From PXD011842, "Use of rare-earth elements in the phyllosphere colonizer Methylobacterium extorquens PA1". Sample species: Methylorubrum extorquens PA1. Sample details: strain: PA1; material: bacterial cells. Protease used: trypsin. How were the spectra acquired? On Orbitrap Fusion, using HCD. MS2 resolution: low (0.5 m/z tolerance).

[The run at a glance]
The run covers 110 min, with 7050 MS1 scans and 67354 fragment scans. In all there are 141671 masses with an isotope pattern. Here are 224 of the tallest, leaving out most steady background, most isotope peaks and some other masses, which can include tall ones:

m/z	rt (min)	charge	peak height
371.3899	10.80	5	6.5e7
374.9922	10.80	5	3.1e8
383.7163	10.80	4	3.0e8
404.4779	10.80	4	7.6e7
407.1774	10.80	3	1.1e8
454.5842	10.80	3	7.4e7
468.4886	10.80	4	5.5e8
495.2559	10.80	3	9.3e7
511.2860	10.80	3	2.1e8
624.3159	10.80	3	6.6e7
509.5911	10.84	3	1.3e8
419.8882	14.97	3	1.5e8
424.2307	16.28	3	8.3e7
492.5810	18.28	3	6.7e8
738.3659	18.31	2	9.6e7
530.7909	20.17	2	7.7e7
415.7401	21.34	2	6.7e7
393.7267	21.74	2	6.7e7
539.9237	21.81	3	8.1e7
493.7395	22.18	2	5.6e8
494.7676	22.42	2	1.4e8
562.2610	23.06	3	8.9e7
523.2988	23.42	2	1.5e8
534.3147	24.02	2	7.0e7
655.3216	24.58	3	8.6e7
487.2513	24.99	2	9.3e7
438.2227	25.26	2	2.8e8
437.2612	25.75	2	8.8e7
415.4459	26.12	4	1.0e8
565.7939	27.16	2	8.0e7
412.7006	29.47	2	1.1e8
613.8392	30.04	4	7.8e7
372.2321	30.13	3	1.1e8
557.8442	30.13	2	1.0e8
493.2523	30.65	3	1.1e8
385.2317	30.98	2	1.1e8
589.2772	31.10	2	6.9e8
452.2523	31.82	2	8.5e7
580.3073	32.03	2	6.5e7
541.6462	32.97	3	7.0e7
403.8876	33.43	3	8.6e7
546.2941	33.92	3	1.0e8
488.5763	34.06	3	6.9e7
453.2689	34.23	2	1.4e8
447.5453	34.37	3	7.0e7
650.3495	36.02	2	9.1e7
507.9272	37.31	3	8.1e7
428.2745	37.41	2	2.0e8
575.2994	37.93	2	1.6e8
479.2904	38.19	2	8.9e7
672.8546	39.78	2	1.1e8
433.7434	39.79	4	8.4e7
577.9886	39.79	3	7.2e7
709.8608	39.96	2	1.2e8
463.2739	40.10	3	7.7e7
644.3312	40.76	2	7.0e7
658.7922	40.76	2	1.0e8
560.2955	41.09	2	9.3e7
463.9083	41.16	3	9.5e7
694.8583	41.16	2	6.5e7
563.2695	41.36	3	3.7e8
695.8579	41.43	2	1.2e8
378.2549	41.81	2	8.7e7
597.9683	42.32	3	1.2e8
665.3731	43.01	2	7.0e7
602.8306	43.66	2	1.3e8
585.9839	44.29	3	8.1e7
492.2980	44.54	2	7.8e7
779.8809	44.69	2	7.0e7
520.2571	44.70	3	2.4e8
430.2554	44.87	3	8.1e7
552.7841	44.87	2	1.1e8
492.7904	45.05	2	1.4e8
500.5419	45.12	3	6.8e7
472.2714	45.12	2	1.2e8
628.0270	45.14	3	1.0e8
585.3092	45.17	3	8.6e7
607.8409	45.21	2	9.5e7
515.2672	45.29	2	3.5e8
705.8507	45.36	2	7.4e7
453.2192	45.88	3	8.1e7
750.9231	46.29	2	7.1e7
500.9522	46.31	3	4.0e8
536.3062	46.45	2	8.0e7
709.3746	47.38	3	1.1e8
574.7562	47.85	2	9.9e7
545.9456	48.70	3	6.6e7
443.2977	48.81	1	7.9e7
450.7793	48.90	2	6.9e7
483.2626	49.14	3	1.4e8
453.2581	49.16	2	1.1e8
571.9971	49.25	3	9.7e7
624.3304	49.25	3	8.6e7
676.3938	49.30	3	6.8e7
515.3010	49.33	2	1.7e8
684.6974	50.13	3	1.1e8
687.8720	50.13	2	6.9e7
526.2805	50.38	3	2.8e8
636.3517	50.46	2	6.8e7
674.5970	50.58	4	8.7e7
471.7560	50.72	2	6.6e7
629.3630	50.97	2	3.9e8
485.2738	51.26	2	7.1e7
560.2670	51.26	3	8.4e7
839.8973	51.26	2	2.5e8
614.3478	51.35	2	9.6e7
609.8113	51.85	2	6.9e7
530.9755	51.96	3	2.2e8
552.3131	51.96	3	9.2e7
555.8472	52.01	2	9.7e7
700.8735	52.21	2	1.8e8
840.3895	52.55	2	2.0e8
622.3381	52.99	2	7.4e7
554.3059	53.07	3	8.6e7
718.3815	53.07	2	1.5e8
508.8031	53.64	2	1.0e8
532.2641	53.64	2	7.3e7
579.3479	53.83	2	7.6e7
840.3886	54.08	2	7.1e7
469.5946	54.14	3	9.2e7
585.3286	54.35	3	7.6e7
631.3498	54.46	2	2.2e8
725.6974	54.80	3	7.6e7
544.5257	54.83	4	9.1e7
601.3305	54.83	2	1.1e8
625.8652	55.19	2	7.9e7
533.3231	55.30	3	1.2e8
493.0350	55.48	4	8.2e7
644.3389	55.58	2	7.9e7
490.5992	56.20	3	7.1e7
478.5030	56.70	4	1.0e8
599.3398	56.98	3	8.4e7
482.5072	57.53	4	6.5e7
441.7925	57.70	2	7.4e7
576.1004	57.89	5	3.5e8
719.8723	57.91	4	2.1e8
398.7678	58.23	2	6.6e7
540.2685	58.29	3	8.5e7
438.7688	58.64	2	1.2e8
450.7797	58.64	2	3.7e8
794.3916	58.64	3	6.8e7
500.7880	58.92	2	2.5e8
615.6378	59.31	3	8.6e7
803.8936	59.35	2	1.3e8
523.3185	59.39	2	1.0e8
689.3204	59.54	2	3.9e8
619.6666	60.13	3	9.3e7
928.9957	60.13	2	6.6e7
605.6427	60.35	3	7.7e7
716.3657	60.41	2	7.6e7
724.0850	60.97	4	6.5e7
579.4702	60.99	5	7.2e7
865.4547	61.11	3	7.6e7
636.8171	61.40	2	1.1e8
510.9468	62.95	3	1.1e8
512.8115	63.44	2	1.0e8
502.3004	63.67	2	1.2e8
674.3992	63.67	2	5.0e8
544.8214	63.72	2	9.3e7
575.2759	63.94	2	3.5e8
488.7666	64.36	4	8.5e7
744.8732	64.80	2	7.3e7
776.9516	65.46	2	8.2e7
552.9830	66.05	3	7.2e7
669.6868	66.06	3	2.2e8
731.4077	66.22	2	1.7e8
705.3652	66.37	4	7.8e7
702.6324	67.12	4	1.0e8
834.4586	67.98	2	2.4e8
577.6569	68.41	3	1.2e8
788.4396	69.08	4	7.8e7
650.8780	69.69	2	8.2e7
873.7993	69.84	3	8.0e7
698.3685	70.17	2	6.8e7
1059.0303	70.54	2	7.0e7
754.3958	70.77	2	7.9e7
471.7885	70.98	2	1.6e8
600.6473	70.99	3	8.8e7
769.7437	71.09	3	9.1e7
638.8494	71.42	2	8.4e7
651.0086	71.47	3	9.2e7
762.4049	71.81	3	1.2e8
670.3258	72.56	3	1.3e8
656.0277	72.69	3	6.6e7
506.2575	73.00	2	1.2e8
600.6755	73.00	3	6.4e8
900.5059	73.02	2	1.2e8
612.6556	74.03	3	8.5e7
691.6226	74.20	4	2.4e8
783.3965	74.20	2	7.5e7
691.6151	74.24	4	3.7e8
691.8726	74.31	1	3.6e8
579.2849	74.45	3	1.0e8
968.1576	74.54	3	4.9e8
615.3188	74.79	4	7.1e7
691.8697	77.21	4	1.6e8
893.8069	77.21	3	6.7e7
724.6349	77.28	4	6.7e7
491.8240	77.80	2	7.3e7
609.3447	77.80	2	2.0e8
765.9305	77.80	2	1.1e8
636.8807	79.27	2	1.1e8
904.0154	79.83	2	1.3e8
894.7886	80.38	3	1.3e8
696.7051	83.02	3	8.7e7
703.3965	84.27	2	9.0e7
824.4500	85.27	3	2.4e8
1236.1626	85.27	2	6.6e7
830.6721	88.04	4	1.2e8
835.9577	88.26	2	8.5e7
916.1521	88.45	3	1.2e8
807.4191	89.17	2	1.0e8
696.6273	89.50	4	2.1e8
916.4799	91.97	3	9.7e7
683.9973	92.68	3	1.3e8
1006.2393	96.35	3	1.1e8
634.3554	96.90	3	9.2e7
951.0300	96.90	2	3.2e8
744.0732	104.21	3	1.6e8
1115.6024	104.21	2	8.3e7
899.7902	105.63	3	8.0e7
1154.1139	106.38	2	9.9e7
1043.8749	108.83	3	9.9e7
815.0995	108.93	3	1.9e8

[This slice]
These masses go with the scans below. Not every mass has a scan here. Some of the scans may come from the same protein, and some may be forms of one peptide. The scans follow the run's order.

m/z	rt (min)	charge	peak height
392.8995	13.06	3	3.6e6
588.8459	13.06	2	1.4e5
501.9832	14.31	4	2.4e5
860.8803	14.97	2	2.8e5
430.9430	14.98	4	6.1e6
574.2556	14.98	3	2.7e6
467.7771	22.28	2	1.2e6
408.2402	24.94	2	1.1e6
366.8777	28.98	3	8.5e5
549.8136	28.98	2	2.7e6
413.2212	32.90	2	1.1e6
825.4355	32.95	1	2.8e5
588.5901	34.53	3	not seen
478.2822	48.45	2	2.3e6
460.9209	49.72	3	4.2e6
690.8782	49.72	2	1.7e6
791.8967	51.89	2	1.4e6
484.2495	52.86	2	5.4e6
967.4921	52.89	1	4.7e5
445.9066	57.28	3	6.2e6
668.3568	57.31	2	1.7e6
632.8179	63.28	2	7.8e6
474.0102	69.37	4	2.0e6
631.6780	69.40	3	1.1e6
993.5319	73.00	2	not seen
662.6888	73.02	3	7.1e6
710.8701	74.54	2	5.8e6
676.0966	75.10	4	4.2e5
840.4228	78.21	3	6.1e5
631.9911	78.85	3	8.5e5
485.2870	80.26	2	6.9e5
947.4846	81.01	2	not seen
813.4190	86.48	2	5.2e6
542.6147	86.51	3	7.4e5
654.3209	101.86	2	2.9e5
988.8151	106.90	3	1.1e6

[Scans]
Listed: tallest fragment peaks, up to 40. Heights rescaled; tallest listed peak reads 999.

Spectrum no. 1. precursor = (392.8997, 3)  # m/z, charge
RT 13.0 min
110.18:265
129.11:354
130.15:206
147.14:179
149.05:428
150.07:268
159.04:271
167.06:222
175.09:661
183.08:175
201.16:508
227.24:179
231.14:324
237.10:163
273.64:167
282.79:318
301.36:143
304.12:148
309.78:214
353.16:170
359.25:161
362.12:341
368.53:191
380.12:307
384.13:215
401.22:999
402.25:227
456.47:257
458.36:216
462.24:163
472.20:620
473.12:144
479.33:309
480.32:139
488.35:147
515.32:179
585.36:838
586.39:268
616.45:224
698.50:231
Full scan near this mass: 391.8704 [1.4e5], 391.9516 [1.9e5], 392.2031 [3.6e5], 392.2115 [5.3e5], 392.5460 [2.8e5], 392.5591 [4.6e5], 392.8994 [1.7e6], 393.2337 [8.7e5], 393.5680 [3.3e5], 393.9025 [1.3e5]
Assignment: NKHVLLAPER
Conf.: secure
Protein: Pyrroloquinoline-quinone synthase (pqqCD, A0A2N9ATT5, Methylorubrum extorquens)
Assigned peaks:
mz,ion
175.09,y1 +R
304.12,y2 +E
401.22,y3 +P
201.16,y3^2
472.20,y4 +A
585.36,y5 +L
698.50,y6 +L
380.12,b3 +NKH
479.33,b4 +V
353.16,b6^2 +LL
462.24,b4-NH3
110.18,H immonium
402.25,y3 iso1
473.12,y4 iso1
586.39,y5 iso1

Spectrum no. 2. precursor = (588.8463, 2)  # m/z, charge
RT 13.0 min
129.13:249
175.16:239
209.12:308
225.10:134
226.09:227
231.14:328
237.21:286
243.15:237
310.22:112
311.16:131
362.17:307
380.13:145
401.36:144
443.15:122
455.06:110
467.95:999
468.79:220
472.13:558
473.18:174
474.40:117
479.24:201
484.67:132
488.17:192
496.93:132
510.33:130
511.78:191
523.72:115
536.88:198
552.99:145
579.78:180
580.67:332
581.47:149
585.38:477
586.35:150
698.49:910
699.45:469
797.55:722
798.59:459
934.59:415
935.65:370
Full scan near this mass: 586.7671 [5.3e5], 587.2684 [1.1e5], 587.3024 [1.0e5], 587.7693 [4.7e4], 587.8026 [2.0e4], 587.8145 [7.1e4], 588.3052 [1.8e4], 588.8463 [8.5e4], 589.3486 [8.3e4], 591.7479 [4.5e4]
The same neutral mass as scan 1, at another charge and at about the same time. Shared peaks include that scan's b3, b4, y1, y3, y4, y5 and y6.
Assignment: NKHVLLAPER
Conf.: secure
Protein: Pyrroloquinoline-quinone synthase (pqqCD, A0A2N9ATT5, Methylorubrum extorquens)
Assigned peaks:
mz,ion
175.16,y1 +R
401.36,y3 +PE
472.13,y4 +A
585.38,y5 +L
698.49,y6 +L
797.55,y7 +V
934.59,y8 +H
467.95,y8^2
243.15,b2 +NK
380.13,b3 +H
479.24,b4 +V
225.10,b2-H2O
226.09,b2-NH3
362.17,b3-H2O
579.78,parent-H2O^2
473.18,y4 iso1
586.35,y5 iso1
699.45,y6 iso1
798.59,y7 iso1

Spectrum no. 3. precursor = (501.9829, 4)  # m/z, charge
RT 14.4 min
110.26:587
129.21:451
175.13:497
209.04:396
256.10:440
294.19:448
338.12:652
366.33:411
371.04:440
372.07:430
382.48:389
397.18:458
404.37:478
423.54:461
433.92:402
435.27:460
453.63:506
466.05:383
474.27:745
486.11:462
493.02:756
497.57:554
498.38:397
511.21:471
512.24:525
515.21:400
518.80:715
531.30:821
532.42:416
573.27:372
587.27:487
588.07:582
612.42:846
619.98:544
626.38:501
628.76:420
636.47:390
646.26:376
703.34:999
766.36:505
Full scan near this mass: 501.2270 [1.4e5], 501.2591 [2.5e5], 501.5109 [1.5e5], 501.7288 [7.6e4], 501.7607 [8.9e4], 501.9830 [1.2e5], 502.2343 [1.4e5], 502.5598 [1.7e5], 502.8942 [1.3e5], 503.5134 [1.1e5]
Assignment: QRIVDHDGDHEGDGGIER
Conf.: secure
Protein: Pyrroloquinoline-quinone synthase (pqqCD, A0A2N9ATT5, Methylorubrum extorquens)
Assigned peaks:
mz,ion
175.13,y1 +R
474.27,y4 +GIE
531.30,y5 +G
646.26,y6 +D
703.34,y7 +G
628.76,y12^2
612.42,b5
518.80,b9^2
587.27,b10^2 +H
766.36,b14^2
497.57,parent-H2O^4

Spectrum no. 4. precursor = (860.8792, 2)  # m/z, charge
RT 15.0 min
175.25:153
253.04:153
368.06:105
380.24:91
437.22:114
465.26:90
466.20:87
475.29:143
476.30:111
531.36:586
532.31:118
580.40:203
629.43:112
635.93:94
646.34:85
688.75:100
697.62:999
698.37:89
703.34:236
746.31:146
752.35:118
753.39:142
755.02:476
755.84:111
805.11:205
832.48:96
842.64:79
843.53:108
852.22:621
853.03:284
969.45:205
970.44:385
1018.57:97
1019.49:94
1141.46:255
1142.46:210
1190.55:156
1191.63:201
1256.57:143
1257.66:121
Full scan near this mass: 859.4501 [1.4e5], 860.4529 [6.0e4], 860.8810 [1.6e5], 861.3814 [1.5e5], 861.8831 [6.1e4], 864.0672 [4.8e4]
Relative to scan 3, this peptide measures about 284.16 Da lighter. Recurring here: that scan's y1, y5, y6 and y7.
Assignment: IVDHDGDHEGDGGIER
Conf.: secure
Protein: Pyrroloquinoline-quinone synthase (pqqCD, A0A2N9ATT5, Methylorubrum extorquens)
Assigned peaks:
mz,ion
175.25,y1 +R
531.36,y5
646.34,y6 +D
703.34,y7 +G
832.48,y8 +E
969.45,y9 +H
1141.46,y11 +GD
1256.57,y12 +D
697.62,y13^2 +H
755.02,y14^2 +D
465.26,b4
580.40,b5 +D
752.35,b7 +GD
1018.57,b9 +HE
1190.55,b11 +GD
437.22,a4
852.22,parent-H2O^2
532.31,y5 iso1
1142.46,y11 iso1
1257.66,y12 iso1

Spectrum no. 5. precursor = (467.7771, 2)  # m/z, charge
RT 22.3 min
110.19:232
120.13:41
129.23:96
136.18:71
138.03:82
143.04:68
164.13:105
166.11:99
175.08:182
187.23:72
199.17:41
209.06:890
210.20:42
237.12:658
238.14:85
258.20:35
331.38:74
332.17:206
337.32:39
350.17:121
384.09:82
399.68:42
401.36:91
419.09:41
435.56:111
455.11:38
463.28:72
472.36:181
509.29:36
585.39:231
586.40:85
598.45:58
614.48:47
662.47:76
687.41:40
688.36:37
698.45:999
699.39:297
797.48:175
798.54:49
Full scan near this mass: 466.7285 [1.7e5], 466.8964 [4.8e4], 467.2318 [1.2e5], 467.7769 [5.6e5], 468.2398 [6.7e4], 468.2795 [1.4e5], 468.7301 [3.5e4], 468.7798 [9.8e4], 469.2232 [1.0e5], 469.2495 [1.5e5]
Relative to scan 1, the neutral mass is about 242.14 Da lighter. The peaks in common include that scan's y1, y3, y4, y5 and y6. Moved by the same mass: that scan's b4 to 237.12 (b2 here).
Assignment: HVLLAPER
Conf.: secure
Protein: Pyrroloquinoline-quinone synthase (pqqCD, A0A2N9ATT5, Methylorubrum extorquens)
Assigned peaks:
mz,ion
175.08,y1 +R
401.36,y3 +PE
472.36,y4 +A
585.39,y5 +L
698.45,y6 +L
797.48,y7 +V
237.12,b2 +HV
350.17,b3 +L
463.28,b4 +L
384.09,y3-NH3
332.17,b3-H2O
209.06,a2
586.40,y5 iso1
699.39,y6 iso1
798.54,y7 iso1

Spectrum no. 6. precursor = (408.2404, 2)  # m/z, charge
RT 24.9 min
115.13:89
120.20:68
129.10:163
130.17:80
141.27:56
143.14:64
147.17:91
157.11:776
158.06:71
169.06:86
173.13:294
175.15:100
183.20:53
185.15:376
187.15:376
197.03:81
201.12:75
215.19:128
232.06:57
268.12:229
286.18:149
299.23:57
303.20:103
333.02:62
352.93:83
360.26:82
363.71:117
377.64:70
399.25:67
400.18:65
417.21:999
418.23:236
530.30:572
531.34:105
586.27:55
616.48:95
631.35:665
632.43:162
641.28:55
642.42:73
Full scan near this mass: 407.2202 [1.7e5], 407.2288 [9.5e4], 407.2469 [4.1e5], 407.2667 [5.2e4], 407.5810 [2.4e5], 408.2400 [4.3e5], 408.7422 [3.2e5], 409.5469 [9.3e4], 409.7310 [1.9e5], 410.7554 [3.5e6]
Assignment: ALTLGQGR
Conf.: secure
Protein: Putative oxidoreductase, putative amine oxidase (TK0001_4082, A0A2N9ATL2, Methylorubrum extorquens)
Assigned peaks:
mz,ion
175.15,y1 +R
232.06,y2 +G
360.26,y3 +Q
417.21,y4 +G
530.30,y5 +L
631.35,y6 +T
185.15,b2 +AL
286.18,b3 +T
641.28,b7
215.19,y2-NH3
268.12,b3-H2O
157.11,a2
418.23,y4 iso1
531.34,y5 iso1
632.43,y6 iso1

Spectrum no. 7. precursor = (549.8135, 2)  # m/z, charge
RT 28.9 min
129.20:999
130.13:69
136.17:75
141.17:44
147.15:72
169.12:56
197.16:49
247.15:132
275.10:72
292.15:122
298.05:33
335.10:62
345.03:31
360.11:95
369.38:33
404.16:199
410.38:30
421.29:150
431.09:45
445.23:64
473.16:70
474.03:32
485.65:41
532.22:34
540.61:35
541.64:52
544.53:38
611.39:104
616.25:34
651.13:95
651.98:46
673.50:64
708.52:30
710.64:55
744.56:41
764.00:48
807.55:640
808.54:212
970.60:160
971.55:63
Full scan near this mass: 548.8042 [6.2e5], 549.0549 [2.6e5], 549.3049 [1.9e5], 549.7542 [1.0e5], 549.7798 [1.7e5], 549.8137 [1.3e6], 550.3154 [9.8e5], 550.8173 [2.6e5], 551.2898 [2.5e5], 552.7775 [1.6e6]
Assignment: KYPVYLSTK
Conf.: secure
Protein: Isocitrate dehydrogenase [NADP] (icd, A0A1S1P833, Methylorubrum extorquens)
Assigned peaks:
mz,ion
147.15,y1 +K
335.10,y3 +ST
611.39,y5 +YL
807.55,y7 +PV
404.16,y7^2
970.60,y8 +Y
292.15,b2 +KY
651.13,b5 +PVY
129.20,y1-H2O
275.10,b2-NH3
136.17,Y immonium
651.98,b5 iso1
808.54,y7 iso1
971.55,y8 iso1

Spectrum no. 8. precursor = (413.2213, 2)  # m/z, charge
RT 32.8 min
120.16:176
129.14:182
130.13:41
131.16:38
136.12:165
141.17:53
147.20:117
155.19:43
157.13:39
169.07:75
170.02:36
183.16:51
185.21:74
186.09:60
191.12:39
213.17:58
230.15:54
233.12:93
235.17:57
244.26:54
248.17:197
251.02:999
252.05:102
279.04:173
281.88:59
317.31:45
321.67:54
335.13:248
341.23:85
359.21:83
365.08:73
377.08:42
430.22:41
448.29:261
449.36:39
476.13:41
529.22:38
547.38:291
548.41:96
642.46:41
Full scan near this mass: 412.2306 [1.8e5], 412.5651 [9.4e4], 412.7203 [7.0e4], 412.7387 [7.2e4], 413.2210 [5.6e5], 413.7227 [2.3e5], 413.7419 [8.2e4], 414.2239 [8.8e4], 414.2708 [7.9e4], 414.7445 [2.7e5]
Assignment: DYVLSTK
Conf.: secure
Protein: Pyrroloquinoline-quinone synthase (pqqCD, A0A2N9ATT5, Methylorubrum extorquens)
Assigned peaks:
mz,ion
147.20,y1 +K
248.17,y2 +T
335.13,y3 +S
448.29,y4 +L
547.38,y5 +V
279.04,b2 +DY
129.14,y1-H2O
230.15,y2-H2O
430.22,y4-H2O
251.02,a2
136.12,Y immonium
449.36,y4 iso1
548.41,y5 iso1

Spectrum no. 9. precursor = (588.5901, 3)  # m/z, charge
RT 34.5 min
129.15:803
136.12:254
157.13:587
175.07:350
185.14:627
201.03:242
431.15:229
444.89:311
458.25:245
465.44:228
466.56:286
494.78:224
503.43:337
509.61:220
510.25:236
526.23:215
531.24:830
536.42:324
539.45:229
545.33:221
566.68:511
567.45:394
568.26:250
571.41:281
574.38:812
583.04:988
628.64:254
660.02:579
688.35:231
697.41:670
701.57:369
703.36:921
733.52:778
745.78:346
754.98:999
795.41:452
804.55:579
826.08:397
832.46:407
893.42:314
Compared with scan 4, this peptide measures about 43.00 Da heavier. Recurring here: that scan's y1, y7, y8, y13^2 and y14^2.
Assignment: (carb)-IVDHDGDHEGDGGIER
Conf.: probable
Protein: Pyrroloquinoline-quinone synthase (pqqCD, A0A2N9ATT5, Methylorubrum extorquens)
Assigned peaks:
mz,ion
175.07,y1 +R
703.36,y7
832.46,y8 +E
571.41,y11^2 +GDH
628.64,y12^2 +D
697.41,y13^2 +H
465.44,y13^3
754.98,y14^2 +D
804.55,y15^2 +V
157.13,b1 +(carb)-I
466.56,b8^2
431.15,b12^3
688.35,y13-H2O^2
129.15,a1
531.24,y5 or b9^2
795.41,b7 or b15^2

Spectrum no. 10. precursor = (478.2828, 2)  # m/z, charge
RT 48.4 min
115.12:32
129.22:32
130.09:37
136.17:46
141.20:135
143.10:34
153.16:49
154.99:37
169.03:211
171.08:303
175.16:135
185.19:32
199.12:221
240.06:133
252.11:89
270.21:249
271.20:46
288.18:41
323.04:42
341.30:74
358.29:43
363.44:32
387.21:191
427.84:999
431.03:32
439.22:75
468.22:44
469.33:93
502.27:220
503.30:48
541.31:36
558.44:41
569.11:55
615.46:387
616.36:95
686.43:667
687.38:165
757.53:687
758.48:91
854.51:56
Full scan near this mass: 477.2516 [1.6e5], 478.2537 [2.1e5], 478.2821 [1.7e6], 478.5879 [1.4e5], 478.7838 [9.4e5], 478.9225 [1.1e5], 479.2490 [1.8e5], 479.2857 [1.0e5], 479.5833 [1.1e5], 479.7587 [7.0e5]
Assignment: TPAALDVIR
Conf.: secure
Protein: 2-dehydro-3-deoxy-phosphogluconate aldolase (eda, A0AAX3WKK6, Methylorubrum extorquens)
Assigned peaks:
mz,ion
175.16,y1 +R
288.18,y2 +I
387.21,y3 +V
502.27,y4 +D
615.46,y5 +L
686.43,y6 +A
757.53,y7 +A
854.51,y8 +P
427.84,y8^2
199.12,b2 +TP
270.21,b3 +A
341.30,b4 +A
569.11,b6 +LD
252.11,b3-H2O
323.04,b4-H2O
171.08,a2
541.31,a6
469.33,parent-H2O^2
503.30,y4 iso1
616.36,y5 iso1
687.38,y6 iso1
758.48,y7 iso1

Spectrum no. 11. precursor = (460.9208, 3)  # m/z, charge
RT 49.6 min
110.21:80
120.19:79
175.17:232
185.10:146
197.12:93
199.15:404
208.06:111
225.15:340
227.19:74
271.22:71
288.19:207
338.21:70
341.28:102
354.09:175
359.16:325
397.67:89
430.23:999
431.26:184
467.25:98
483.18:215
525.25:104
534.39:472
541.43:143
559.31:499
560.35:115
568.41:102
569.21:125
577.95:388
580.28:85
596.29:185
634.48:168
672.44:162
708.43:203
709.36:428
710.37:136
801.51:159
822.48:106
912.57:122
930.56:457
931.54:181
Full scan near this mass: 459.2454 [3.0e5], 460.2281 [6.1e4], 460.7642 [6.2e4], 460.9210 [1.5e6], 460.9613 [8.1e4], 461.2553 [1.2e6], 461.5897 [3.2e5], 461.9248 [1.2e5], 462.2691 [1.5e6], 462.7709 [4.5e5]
Assignment: LLSHEELEAALR
Conf.: secure
Protein: Pyrroloquinoline-quinone synthase (pqqCD, A0A2N9ATT5, Methylorubrum extorquens)
Assigned peaks:
mz,ion
175.17,y1 +R
288.19,y2 +L
359.16,y3 +A
430.23,y4 +A
559.31,y5 +E
672.44,y6 +L
801.51,y7 +E
930.56,y8 +E
534.39,y9^2 +H
577.95,y10^2 +S
634.48,y11^2 +L
227.19,b2 +LL
580.28,b5 +SHE
709.36,b6 +E
822.48,b7 +L
271.22,y2-NH3
341.28,y3-H2O
525.25,y9-H2O^2
467.25,b8-H2O^2
199.15,a2
110.21,H immonium
431.26,y4 iso1
560.35,y5 iso1
710.37,b6 iso1
931.54,y8 iso1

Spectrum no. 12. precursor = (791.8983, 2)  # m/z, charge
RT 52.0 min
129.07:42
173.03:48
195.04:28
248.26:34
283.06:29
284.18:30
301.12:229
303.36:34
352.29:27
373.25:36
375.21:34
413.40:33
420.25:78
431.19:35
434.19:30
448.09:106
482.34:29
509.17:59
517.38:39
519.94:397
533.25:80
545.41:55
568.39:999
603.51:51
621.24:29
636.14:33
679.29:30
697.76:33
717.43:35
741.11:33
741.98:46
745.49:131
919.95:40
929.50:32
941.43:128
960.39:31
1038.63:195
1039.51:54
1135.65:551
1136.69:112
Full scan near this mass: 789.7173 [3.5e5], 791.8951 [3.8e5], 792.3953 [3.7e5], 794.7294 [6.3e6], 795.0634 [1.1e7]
Assignment: TAQFPPPVPDTEQR
Conf.: secure
Protein: Pyrroloquinoline-quinone synthase (pqqCD, A0A2N9ATT5, Methylorubrum extorquens)
Assigned peaks:
mz,ion
303.36,y2 +QR
533.25,y4 +TE
745.49,y6 +PD
941.43,y8 +PV
1038.63,y9 +P
519.94,y9^2
1135.65,y10 +P
568.39,y10^2
173.03,b2 +TA
301.12,b3 +Q
448.09,b4 +F
545.41,b5 +P
283.06,b3-H2O
284.18,b3-NH3
431.19,b4-NH3
420.25,a4
517.38,a5
1039.51,y9 iso1
1136.69,y10 iso1

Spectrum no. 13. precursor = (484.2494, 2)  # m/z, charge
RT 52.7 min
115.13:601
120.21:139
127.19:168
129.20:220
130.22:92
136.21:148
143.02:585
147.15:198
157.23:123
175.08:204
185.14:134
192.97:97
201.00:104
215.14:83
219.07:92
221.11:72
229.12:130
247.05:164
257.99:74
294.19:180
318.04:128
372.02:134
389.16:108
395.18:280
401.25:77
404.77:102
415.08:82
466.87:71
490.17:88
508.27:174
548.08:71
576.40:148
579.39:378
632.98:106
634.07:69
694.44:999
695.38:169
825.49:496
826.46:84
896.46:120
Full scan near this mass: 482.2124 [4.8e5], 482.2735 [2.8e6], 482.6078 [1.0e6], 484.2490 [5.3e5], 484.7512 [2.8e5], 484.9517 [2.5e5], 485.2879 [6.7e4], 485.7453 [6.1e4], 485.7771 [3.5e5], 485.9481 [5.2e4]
Assignment: AAMDALTFK
Conf.: secure
Protein: Pyrroloquinoline-quinone synthase (pqqCD, A0A2N9ATT5, Methylorubrum extorquens)
Assigned peaks:
mz,ion
147.15,y1 +K
294.19,y2 +F
395.18,y3 +T
508.27,y4 +L
579.39,y5 +A
694.44,y6 +D
825.49,y7 +M
896.46,y8 +A
143.02,b2 +AA
389.16,b4 +MD
129.20,y1-H2O
115.13,a2
120.21,F immonium
695.38,y6 iso1
826.46,y7 iso1

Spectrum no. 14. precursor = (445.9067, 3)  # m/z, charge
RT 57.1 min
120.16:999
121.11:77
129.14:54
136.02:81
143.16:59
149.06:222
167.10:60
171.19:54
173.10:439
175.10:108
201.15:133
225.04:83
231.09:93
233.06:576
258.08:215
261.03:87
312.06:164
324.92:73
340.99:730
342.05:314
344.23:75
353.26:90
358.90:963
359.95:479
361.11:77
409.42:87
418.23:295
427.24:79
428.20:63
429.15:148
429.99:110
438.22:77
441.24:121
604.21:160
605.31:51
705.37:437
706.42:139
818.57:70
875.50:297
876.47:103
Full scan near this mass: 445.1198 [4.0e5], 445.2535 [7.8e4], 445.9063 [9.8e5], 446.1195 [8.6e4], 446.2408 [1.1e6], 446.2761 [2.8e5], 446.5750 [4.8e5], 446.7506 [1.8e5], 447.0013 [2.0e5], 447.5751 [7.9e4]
Assignment: FLSLGLTYEHR
Conf.: secure
Protein: Isocitrate dehydrogenase [NADP] (icd, A0A1S1P833, Methylorubrum extorquens)
Assigned peaks:
mz,ion
175.10,y1 +R
312.06,y2 +H
441.24,y3 +E
604.21,y4 +Y
705.37,y5 +T
353.26,y5^2
818.57,y6 +L
875.50,y7 +G
438.22,y7^2
261.03,b2 +FL
231.09,b4^2 +SL
344.23,y5-H2O^2
233.06,a2
120.16,F immonium
136.02,Y immonium
605.31,y4 iso1
706.42,y5 iso1
876.47,y7 iso1

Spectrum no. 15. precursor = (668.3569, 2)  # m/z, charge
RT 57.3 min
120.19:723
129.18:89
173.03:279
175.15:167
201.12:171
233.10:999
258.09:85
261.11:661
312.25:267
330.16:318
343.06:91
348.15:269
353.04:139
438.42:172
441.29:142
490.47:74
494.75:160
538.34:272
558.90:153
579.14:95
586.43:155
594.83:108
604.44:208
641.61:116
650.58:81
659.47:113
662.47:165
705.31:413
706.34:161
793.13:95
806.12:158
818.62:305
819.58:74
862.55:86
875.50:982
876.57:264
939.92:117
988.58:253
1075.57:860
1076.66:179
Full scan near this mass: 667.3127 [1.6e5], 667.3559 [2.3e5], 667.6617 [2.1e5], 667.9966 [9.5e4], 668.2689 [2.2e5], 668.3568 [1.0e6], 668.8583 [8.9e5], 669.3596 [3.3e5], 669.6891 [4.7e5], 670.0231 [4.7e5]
The same neutral mass as scan 14, at another charge and at about the same time. The peaks in common include that scan's y1, y2, y3, y4, y5, y6, y7 and y7^2.
Assignment: FLSLGLTYEHR
Conf.: secure
Protein: Isocitrate dehydrogenase [NADP] (icd, A0A1S1P833, Methylorubrum extorquens)
Assigned peaks:
mz,ion
175.15,y1 +R
312.25,y2 +H
441.29,y3 +E
604.44,y4 +Y
705.31,y5 +T
818.62,y6 +L
875.50,y7 +G
438.42,y7^2
988.58,y8 +L
494.75,y8^2
1075.57,y9 +S
538.34,y9^2
594.83,y10^2 +L
261.11,b2 +FL
348.15,b3 +S
330.16,b3-H2O
233.10,a2
490.47,a5
659.47,parent-H2O^2
706.34,y5 iso1
819.58,y6 iso1
876.57,y7 iso1
1076.66,y9 iso1

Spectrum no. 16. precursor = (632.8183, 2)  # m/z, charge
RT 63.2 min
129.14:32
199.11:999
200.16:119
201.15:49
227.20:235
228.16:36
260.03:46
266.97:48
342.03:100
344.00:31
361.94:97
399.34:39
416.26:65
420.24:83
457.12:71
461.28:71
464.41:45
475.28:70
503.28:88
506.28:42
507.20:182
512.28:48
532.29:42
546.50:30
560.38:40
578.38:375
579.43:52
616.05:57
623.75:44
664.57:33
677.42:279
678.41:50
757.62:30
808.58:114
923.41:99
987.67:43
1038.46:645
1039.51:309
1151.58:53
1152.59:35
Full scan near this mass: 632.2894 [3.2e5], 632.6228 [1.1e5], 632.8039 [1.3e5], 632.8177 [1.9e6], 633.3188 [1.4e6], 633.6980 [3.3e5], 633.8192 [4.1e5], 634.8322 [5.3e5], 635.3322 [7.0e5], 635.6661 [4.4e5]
Assignment: LIDDMVASC(cam)LK
Conf.: secure
Protein: Isocitrate dehydrogenase [NADP] (icd, A0A1S1P833, Methylorubrum extorquens)
Assigned peaks:
mz,ion
420.24,y3 +C(cam)LK
507.20,y4 +S
578.38,y5 +A
677.42,y6 +V
808.58,y7 +M
923.41,y8 +D
1038.46,y9 +D
1151.58,y10 +I
227.20,b2 +LI
342.03,b3 +D
457.12,b4 +D
129.14,y1-H2O
199.11,a2
623.75,parent-H2O^2
579.43,y5 iso1
678.41,y6 iso1
1039.51,y9 iso1
1152.59,y10 iso1

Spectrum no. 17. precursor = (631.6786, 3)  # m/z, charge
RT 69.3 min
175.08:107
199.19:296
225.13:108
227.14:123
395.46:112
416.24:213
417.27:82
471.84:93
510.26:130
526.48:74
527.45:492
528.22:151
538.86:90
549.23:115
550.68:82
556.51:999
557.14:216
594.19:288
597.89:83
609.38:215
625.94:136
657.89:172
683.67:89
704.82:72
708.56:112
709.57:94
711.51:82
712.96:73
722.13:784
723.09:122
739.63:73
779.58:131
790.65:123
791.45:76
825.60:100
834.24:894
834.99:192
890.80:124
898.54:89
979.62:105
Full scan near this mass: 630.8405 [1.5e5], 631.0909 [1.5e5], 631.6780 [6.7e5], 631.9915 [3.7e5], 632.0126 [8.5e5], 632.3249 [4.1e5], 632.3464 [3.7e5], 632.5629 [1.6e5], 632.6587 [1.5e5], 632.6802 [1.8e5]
Compared with scan 11, this peptide measures about 512.27 Da heavier. The peaks in common include scan 11's b2 and y1. Moved by the same mass, divided by the ion's charge: that scan's y9^2 to 790.65 (y14^2 here), y10^2 to 834.24 (y15^2 here), y11^2 to 890.80 (y16^2 here).
Assignment: LLSHEELEAALRDIGAR
Conf.: secure
Protein: Pyrroloquinoline-quinone synthase (pqqCD, A0A2N9ATT5, Methylorubrum extorquens)
Assigned peaks:
mz,ion
175.08,y1 +R
416.24,y4 +IGA
471.84,y9^2
722.13,y13^2
790.65,y14^2 +H
834.24,y15^2 +S
556.51,y15^3
890.80,y16^2 +L
594.19,y16^3
227.14,b2 +LL
739.63,b13^2
712.96,y13-H2O^2
199.19,a2
527.45,y14^3 or y10-H2O^2
625.94,parent-H2O^3
417.27,y4 iso1

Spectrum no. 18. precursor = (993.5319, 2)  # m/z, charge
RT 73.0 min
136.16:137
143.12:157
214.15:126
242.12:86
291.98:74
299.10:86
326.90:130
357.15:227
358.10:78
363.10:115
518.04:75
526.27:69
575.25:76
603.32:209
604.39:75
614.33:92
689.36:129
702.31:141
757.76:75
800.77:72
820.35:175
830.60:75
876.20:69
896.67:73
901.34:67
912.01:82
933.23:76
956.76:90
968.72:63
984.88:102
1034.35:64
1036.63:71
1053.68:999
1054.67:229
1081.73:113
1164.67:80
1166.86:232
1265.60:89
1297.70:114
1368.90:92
Assignment: YYYQAMIPVKDAALLAR
Conf.: secure
Protein: Pyrroloquinoline-quinone synthase (pqqCD, A0A2N9ATT5, Methylorubrum extorquens)
Assigned peaks:
mz,ion
614.33,y6
956.76,y9 +VKD
1053.68,y10 +P
1166.86,y11 +I
1297.70,y12 +M
1368.90,y13 +A
830.60,y15^2 +YQ
912.01,y16^2 +Y
326.90,b2 +YY
689.36,b5 +YQA
820.35,b6 +M
933.23,b7 +I
526.27,y5-NH3
1036.63,y10-NH3
299.10,a2
984.88,parent-H2O^2
1054.67,y10 iso1

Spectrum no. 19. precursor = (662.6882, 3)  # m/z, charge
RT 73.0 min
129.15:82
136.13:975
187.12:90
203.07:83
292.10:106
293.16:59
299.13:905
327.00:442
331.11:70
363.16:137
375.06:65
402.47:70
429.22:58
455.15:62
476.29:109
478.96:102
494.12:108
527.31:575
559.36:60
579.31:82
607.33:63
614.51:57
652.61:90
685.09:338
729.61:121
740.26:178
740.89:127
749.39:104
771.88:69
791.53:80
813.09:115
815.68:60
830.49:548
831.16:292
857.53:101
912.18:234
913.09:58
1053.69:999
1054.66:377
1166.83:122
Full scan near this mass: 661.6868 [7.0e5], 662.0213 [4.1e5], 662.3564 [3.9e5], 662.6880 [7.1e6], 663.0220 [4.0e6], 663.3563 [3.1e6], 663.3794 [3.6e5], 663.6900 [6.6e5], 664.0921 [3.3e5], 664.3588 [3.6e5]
Same neutral mass as scan 18, at another charge and at about the same time. The peaks in common include that scan's b2, y6, y10, y11, y15^2 and y16^2.
Assignment: YYYQAMIPVKDAALLAR
Conf.: secure
Protein: Pyrroloquinoline-quinone synthase (pqqCD, A0A2N9ATT5, Methylorubrum extorquens)
Assigned peaks:
mz,ion
614.51,y6
729.61,y7 +D
857.53,y8 +K
429.22,y8^2
478.96,y9^2 +V
1053.69,y10 +P
527.31,y10^2
1166.83,y11 +I
685.09,y13^2 +AM
830.49,y15^2 +YQ
912.18,y16^2 +Y
327.00,b2 +YY
740.26,y14-H2O^2
299.13,a2
136.13,Y immonium
1054.66,y10 iso1

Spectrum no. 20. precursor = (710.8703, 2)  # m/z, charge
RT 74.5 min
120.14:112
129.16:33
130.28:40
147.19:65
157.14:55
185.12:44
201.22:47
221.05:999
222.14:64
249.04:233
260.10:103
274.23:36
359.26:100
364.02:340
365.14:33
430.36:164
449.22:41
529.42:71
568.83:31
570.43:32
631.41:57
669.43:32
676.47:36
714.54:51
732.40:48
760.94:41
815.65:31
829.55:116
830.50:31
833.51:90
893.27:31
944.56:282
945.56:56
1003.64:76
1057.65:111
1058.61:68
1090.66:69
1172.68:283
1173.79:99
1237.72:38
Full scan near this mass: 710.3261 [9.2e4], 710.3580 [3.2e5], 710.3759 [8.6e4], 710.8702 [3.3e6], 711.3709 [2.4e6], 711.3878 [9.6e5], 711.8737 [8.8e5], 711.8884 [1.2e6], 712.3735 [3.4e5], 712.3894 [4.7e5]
Assignment: TFDLDDNAVAVLK
Conf.: secure
Protein: Pyrroloquinoline-quinone synthase (pqqCD, A0A2N9ATT5, Methylorubrum extorquens)
Assigned peaks:
mz,ion
147.19,y1 +K
260.10,y2 +L
359.26,y3 +V
430.36,y4 +A
529.42,y5 +V
714.54,y7 +NA
829.55,y8 +D
944.56,y9 +D
1057.65,y10 +L
1172.68,y11 +D
249.04,b2 +TF
364.02,b3 +D
129.16,y1-H2O
130.28,y1-NH3
221.05,a2
449.22,a4
120.14,F immonium
365.14,b3 iso1
830.50,y8 iso1
945.56,y9 iso1
1058.61,y10 iso1
1173.79,y11 iso1

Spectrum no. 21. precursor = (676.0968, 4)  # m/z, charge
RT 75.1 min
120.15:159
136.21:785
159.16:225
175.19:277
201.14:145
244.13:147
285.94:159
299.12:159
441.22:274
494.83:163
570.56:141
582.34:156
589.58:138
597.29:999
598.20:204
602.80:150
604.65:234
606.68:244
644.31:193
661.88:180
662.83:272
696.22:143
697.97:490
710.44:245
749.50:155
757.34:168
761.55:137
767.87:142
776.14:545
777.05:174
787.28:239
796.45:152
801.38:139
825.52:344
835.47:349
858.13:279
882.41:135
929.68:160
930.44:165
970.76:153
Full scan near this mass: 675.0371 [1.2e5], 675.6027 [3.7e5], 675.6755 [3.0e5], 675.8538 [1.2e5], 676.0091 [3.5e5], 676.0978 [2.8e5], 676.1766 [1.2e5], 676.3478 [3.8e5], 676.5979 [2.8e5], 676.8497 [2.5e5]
Assignment: NKLIHPYLDLDLDYYDLGVEHR
Conf.: probable
Protein: Isocitrate dehydrogenase [NADP] (icd, A0A1S1P833, Methylorubrum extorquens)
Assigned peaks:
mz,ion
175.19,y1 +R
441.22,y3 +EH
597.29,y5 +GV
710.44,y6 +L
825.52,y7 +D
494.83,y8^2 +Y
604.65,b10^2
661.88,b11^2 +D
776.14,b13^2 +LD
136.21,Y immonium
598.20,y5 iso1

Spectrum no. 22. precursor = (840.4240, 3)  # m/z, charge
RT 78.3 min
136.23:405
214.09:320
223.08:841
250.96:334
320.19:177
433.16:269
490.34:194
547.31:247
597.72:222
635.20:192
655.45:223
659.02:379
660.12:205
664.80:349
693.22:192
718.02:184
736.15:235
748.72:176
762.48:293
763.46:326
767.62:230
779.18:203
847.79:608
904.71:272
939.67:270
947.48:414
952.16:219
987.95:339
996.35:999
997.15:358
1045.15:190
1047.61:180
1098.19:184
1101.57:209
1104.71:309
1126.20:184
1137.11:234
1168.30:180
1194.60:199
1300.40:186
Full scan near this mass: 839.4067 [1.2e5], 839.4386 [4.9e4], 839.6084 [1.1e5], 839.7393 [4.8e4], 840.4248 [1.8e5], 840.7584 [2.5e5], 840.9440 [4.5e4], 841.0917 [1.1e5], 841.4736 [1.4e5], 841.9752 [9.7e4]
Assignment: SYYDPSLGLTIDNGNHLLLSGNR
Conf.: probable
Protein: Putative oxidoreductase, putative amine oxidase (TK0001_4082, A0A2N9ATL2, Methylorubrum extorquens)
Assigned peaks:
mz,ion
433.16,y4
659.02,y6 +LL
1194.60,y11
597.72,y11^2
655.45,y12^2 +D
762.48,y14^2 +TI
847.79,y16^2 +GL
947.48,y18^2 +SL
250.96,b2 +SY
996.35,b9
748.72,b14^2
987.95,b18^2
1126.20,y21-H2O^2
223.08,a2
136.23,Y immonium
660.12,y6 iso1

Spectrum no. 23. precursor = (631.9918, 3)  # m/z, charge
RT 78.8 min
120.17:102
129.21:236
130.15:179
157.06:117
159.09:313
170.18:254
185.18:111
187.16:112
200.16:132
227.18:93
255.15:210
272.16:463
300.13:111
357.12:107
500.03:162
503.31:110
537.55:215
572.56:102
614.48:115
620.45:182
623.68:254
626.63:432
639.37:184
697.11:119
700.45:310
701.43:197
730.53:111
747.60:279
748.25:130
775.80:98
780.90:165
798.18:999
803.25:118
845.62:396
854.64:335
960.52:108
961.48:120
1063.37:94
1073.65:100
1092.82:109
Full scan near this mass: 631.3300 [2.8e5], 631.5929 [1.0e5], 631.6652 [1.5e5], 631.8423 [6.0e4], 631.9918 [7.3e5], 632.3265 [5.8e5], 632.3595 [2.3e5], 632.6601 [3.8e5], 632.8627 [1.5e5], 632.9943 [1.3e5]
Assignment: WLTTN(deam)GFLDKVDENLK
Conf.: probable
Protein: Isocitrate dehydrogenase [NADP] (icd, A0A1S1P833, Methylorubrum extorquens)
Assigned peaks:
mz,ion
503.31,y4
845.62,y7 +KVD
960.52,y8 +D
1073.65,y9 +L
537.55,y9^2
697.11,y12^2 +N(deam)GF
747.60,y13^2 +T
798.18,y14^2 +T
854.64,y15^2 +L
300.13,b2 +WL
357.12,y3-NH3
700.45,y6-NH3
803.25,b7-H2O
272.16,a2
120.17,F immonium
159.09,W immonium

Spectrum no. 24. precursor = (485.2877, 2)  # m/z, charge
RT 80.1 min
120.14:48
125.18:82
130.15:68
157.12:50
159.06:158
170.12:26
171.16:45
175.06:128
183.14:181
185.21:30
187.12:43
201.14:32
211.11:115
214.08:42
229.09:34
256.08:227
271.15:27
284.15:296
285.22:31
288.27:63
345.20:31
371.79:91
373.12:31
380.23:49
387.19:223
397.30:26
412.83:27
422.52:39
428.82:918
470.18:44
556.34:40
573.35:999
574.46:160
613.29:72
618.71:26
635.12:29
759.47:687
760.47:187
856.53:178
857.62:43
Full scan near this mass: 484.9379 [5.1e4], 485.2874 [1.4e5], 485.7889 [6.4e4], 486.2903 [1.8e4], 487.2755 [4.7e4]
Assignment: LPWWVLR
Conf.: secure
Protein: Putative oxidoreductase, putative amine oxidase (TK0001_4082, A0A2N9ATL2, Methylorubrum extorquens)
Assigned peaks:
mz,ion
175.06,y1 +R
288.27,y2 +L
387.19,y3 +V
573.35,y4 +W
759.47,y5 +W
856.53,y6 +P
428.82,y6^2
211.11,b2 +LP
397.30,b3 +W
157.12,y1-H2O
271.15,y2-NH3
556.34,y4-NH3
183.14,a2
159.06,W immonium
574.46,y4 iso1
760.47,y5 iso1
857.62,y6 iso1

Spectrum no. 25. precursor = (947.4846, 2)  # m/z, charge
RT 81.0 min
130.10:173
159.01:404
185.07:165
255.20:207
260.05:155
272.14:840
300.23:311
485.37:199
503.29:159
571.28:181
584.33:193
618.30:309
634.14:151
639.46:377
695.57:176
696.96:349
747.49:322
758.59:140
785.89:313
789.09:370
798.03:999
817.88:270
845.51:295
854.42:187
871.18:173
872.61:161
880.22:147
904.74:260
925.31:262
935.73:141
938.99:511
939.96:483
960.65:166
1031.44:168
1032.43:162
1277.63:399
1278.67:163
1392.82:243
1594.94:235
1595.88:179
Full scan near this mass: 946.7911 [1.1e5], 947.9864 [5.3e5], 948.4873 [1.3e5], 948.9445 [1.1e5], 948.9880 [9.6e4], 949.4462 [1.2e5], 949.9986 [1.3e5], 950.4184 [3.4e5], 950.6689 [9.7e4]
Same neutral mass as scan 23, at another charge, but 2 min later. Recurring here: that scan's b2, y4, y7, y8, y12^2, y13^2, y14^2 and y15^2.
Assignment: WLTTN(deam)GFLDKVDENLK
Conf.: secure
Protein: Isocitrate dehydrogenase [NADP] (icd, A0A1S1P833, Methylorubrum extorquens)
Assigned peaks:
mz,ion
260.05,y2 +LK
503.29,y4 +EN
618.30,y5 +D
845.51,y7 +KV
960.65,y8 +D
1277.63,y11 +GFL
639.46,y11^2
1392.82,y12 +N(deam)
696.96,y12^2
747.49,y13^2 +T
1594.94,y14 +T
798.03,y14^2
854.42,y15^2 +L
300.23,b2 +WL
817.88,b14^2
130.10,y1-NH3
789.09,y14-H2O^2
1031.44,b9-H2O
272.14,a2
485.37,y4-H2O or b4-NH3
1278.67,y11 iso1
1595.88,y14 iso1

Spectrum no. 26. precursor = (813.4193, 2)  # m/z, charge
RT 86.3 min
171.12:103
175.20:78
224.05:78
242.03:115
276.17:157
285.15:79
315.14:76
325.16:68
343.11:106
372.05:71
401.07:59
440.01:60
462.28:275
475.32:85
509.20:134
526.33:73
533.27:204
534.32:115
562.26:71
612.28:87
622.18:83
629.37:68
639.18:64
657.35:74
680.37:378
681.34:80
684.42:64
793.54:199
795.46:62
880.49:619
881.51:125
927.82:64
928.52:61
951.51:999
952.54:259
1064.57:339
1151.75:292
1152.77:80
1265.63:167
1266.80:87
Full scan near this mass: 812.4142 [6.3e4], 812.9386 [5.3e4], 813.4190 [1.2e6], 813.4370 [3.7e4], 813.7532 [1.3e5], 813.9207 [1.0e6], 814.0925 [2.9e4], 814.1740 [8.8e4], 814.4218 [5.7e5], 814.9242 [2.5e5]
Assignment: ATSTNSIASIFAWTR
Conf.: secure
Protein: Isocitrate dehydrogenase [NADP] (icd, A0A1S1P833, Methylorubrum extorquens)
Assigned peaks:
mz,ion
175.20,y1 +R
276.17,y2 +T
462.28,y3 +W
533.27,y4 +A
680.37,y5 +F
793.54,y6 +I
880.49,y7 +S
951.51,y8 +A
1064.57,y9 +I
1151.75,y10 +S
1265.63,y11 +N
475.32,b5
562.26,b6 +S
242.03,b3-H2O
343.11,b4-H2O
657.35,b7-H2O
928.52,b10-H2O
681.34,y5 iso1
881.51,y7 iso1
952.54,y8 iso1
1152.77,y10 iso1
1266.80,y11 iso1

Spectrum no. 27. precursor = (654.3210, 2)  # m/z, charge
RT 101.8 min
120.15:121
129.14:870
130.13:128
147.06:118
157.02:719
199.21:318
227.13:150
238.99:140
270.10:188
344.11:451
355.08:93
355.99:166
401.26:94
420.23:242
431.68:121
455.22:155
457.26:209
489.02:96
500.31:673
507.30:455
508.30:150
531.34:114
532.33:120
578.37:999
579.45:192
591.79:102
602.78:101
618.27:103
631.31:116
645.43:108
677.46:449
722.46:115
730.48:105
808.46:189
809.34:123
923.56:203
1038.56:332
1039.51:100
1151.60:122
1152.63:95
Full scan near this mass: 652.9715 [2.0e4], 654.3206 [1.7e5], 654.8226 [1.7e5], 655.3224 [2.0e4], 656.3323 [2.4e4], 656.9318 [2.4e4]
Compared with scan 16, this peptide measures about 43.01 Da heavier. Recurring here: scan 16's y3, y4, y5, y6, y7, y8, y9 and y10. Shifted by that mass: that scan's b2 to 270.10, b4 to 500.31.
Assignment: (carb)-LIDDMVASC(cam)LK
Conf.: probable
Protein: Isocitrate dehydrogenase [NADP] (icd, A0A1S1P833, Methylorubrum extorquens)
Assigned peaks:
mz,ion
147.06,y1 +K
420.23,y3 +C(cam)L
507.30,y4 +S
578.37,y5 +A
677.46,y6 +V
808.46,y7 +M
923.56,y8 +D
1038.56,y9 +D
1151.60,y10 +I
157.02,b1 +(carb)-L
270.10,b2 +I
500.31,b4 +DD
631.31,b5 +M
730.48,b6 +V
129.14,a1
645.43,parent-H2O^2
508.30,y4 iso1
579.45,y5 iso1
809.34,y7 iso1
1039.51,y9 iso1
1152.63,y10 iso1

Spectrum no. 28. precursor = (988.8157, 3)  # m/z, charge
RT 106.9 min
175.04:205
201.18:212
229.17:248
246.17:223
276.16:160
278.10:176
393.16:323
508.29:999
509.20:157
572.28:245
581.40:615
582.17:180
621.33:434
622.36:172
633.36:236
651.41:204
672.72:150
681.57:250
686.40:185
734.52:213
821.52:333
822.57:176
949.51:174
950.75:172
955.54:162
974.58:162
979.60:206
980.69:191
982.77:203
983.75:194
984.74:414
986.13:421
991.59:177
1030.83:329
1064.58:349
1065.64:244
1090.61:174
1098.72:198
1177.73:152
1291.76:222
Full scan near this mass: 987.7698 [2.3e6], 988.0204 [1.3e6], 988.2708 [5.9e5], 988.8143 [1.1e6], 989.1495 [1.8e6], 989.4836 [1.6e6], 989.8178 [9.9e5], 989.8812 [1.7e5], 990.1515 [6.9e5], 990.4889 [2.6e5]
Assignment: EVFKFPDAGVAMSMYNLDQSIIDFAR
Conf.: secure
Protein: Isocitrate dehydrogenase [NADP] (icd, A0A1S1P833, Methylorubrum extorquens)
Assigned peaks:
mz,ion
175.04,y1 +R
246.17,y2 +A
393.16,y3 +F
508.29,y4 +D
621.33,y5 +I
734.52,y6 +I
821.52,y7 +S
949.51,y8 +Q
1064.58,y9 +D
1177.73,y10 +L
1291.76,y11 +N
229.17,b2 +EV
651.41,b5 +FKF
991.59,b9
1090.61,b10 +V
581.40,b11^2 +A
633.36,b5-H2O
974.58,b9-NH3
681.57,b13-H2O^2
201.18,a2
509.20,y4 iso1
622.36,y5 iso1
822.57,y7 iso1
1065.64,y9 iso1

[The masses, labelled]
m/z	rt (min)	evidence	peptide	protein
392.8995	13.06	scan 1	NKHVLLAPER	pqqCD
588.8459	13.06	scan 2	NKHVLLAPER	pqqCD
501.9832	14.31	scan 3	QRIVDHDGDHEGDGGIER	pqqCD
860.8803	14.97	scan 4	IVDHDGDHEGDGGIER	pqqCD
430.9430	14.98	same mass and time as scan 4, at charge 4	IVDHDGDHEGDGGIER	pqqCD
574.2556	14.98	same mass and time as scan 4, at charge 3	IVDHDGDHEGDGGIER	pqqCD
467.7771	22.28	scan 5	HVLLAPER	pqqCD
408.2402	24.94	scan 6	ALTLGQGR	Putative oxidoreductase, putative amine oxidase (A0A2N9ATL2)
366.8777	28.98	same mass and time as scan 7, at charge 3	KYPVYLSTK	icd
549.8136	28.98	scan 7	KYPVYLSTK	icd
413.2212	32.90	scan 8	DYVLSTK	pqqCD
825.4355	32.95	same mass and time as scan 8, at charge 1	DYVLSTK	pqqCD
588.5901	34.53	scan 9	(carb)-IVDHDGDHEGDGGIER	pqqCD
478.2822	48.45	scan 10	TPAALDVIR	eda
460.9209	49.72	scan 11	LLSHEELEAALR	pqqCD
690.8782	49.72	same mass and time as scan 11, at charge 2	LLSHEELEAALR	pqqCD
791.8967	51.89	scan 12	TAQFPPPVPDTEQR	pqqCD
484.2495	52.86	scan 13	AAMDALTFK	pqqCD
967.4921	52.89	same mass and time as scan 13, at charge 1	AAMDALTFK	pqqCD
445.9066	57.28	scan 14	FLSLGLTYEHR	icd
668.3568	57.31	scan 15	FLSLGLTYEHR	icd
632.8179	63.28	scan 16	LIDDMVASC(cam)LK	icd
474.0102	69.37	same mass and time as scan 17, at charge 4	LLSHEELEAALRDIGAR	pqqCD
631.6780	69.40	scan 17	LLSHEELEAALRDIGAR	pqqCD
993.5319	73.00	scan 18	YYYQAMIPVKDAALLAR	pqqCD
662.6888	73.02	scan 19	YYYQAMIPVKDAALLAR	pqqCD
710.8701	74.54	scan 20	TFDLDDNAVAVLK	pqqCD
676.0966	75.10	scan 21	NKLIHPYLDLDLDYYDLGVEHR	icd
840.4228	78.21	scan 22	SYYDPSLGLTIDNGNHLLLSGNR	Putative oxidoreductase, putative amine oxidase (A0A2N9ATL2)
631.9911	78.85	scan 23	WLTTN(deam)GFLDKVDENLK	icd
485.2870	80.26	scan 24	LPWWVLR	Putative oxidoreductase, putative amine oxidase (A0A2N9ATL2)
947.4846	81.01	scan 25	WLTTN(deam)GFLDKVDENLK	icd
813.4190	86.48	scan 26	ATSTNSIASIFAWTR	icd
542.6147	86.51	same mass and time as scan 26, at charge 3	ATSTNSIASIFAWTR	icd
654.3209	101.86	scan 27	(carb)-LIDDMVASC(cam)LK	icd
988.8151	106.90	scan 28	EVFKFPDAGVAMSMYNLDQSIIDFAR	icd

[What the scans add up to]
- Scans 1, 2, 3, 4, 5, 8, 9, 11, 12, 13, 17, 18, 19 and 20: 11 peptides of Pyrroloquinoline-quinone synthase (pqqCD, A0A2N9ATT5, Methylorubrum extorquens). These scans cover residues 2-32, 62-78, 90-107, 120-126, 217-225 and 305-327 of its 372 residues.
- Scans 6, 22 and 24: 3 peptides of Putative oxidoreductase, putative amine oxidase (TK0001_4082, A0A2N9ATL2, Methylorubrum extorquens). These scans cover residues 43-65, 109-115 and 235-242 of its 433 residues.
- Scans 7, 14, 15, 16, 21, 23, 25, 26, 27 and 28: 7 peptides of Isocitrate dehydrogenase [NADP] (icd, A0A1S1P833, Methylorubrum extorquens). These scans cover residues 28-49, 167-192, 202-210, 237-258, 322-336 and 384-399 of its 404 residues.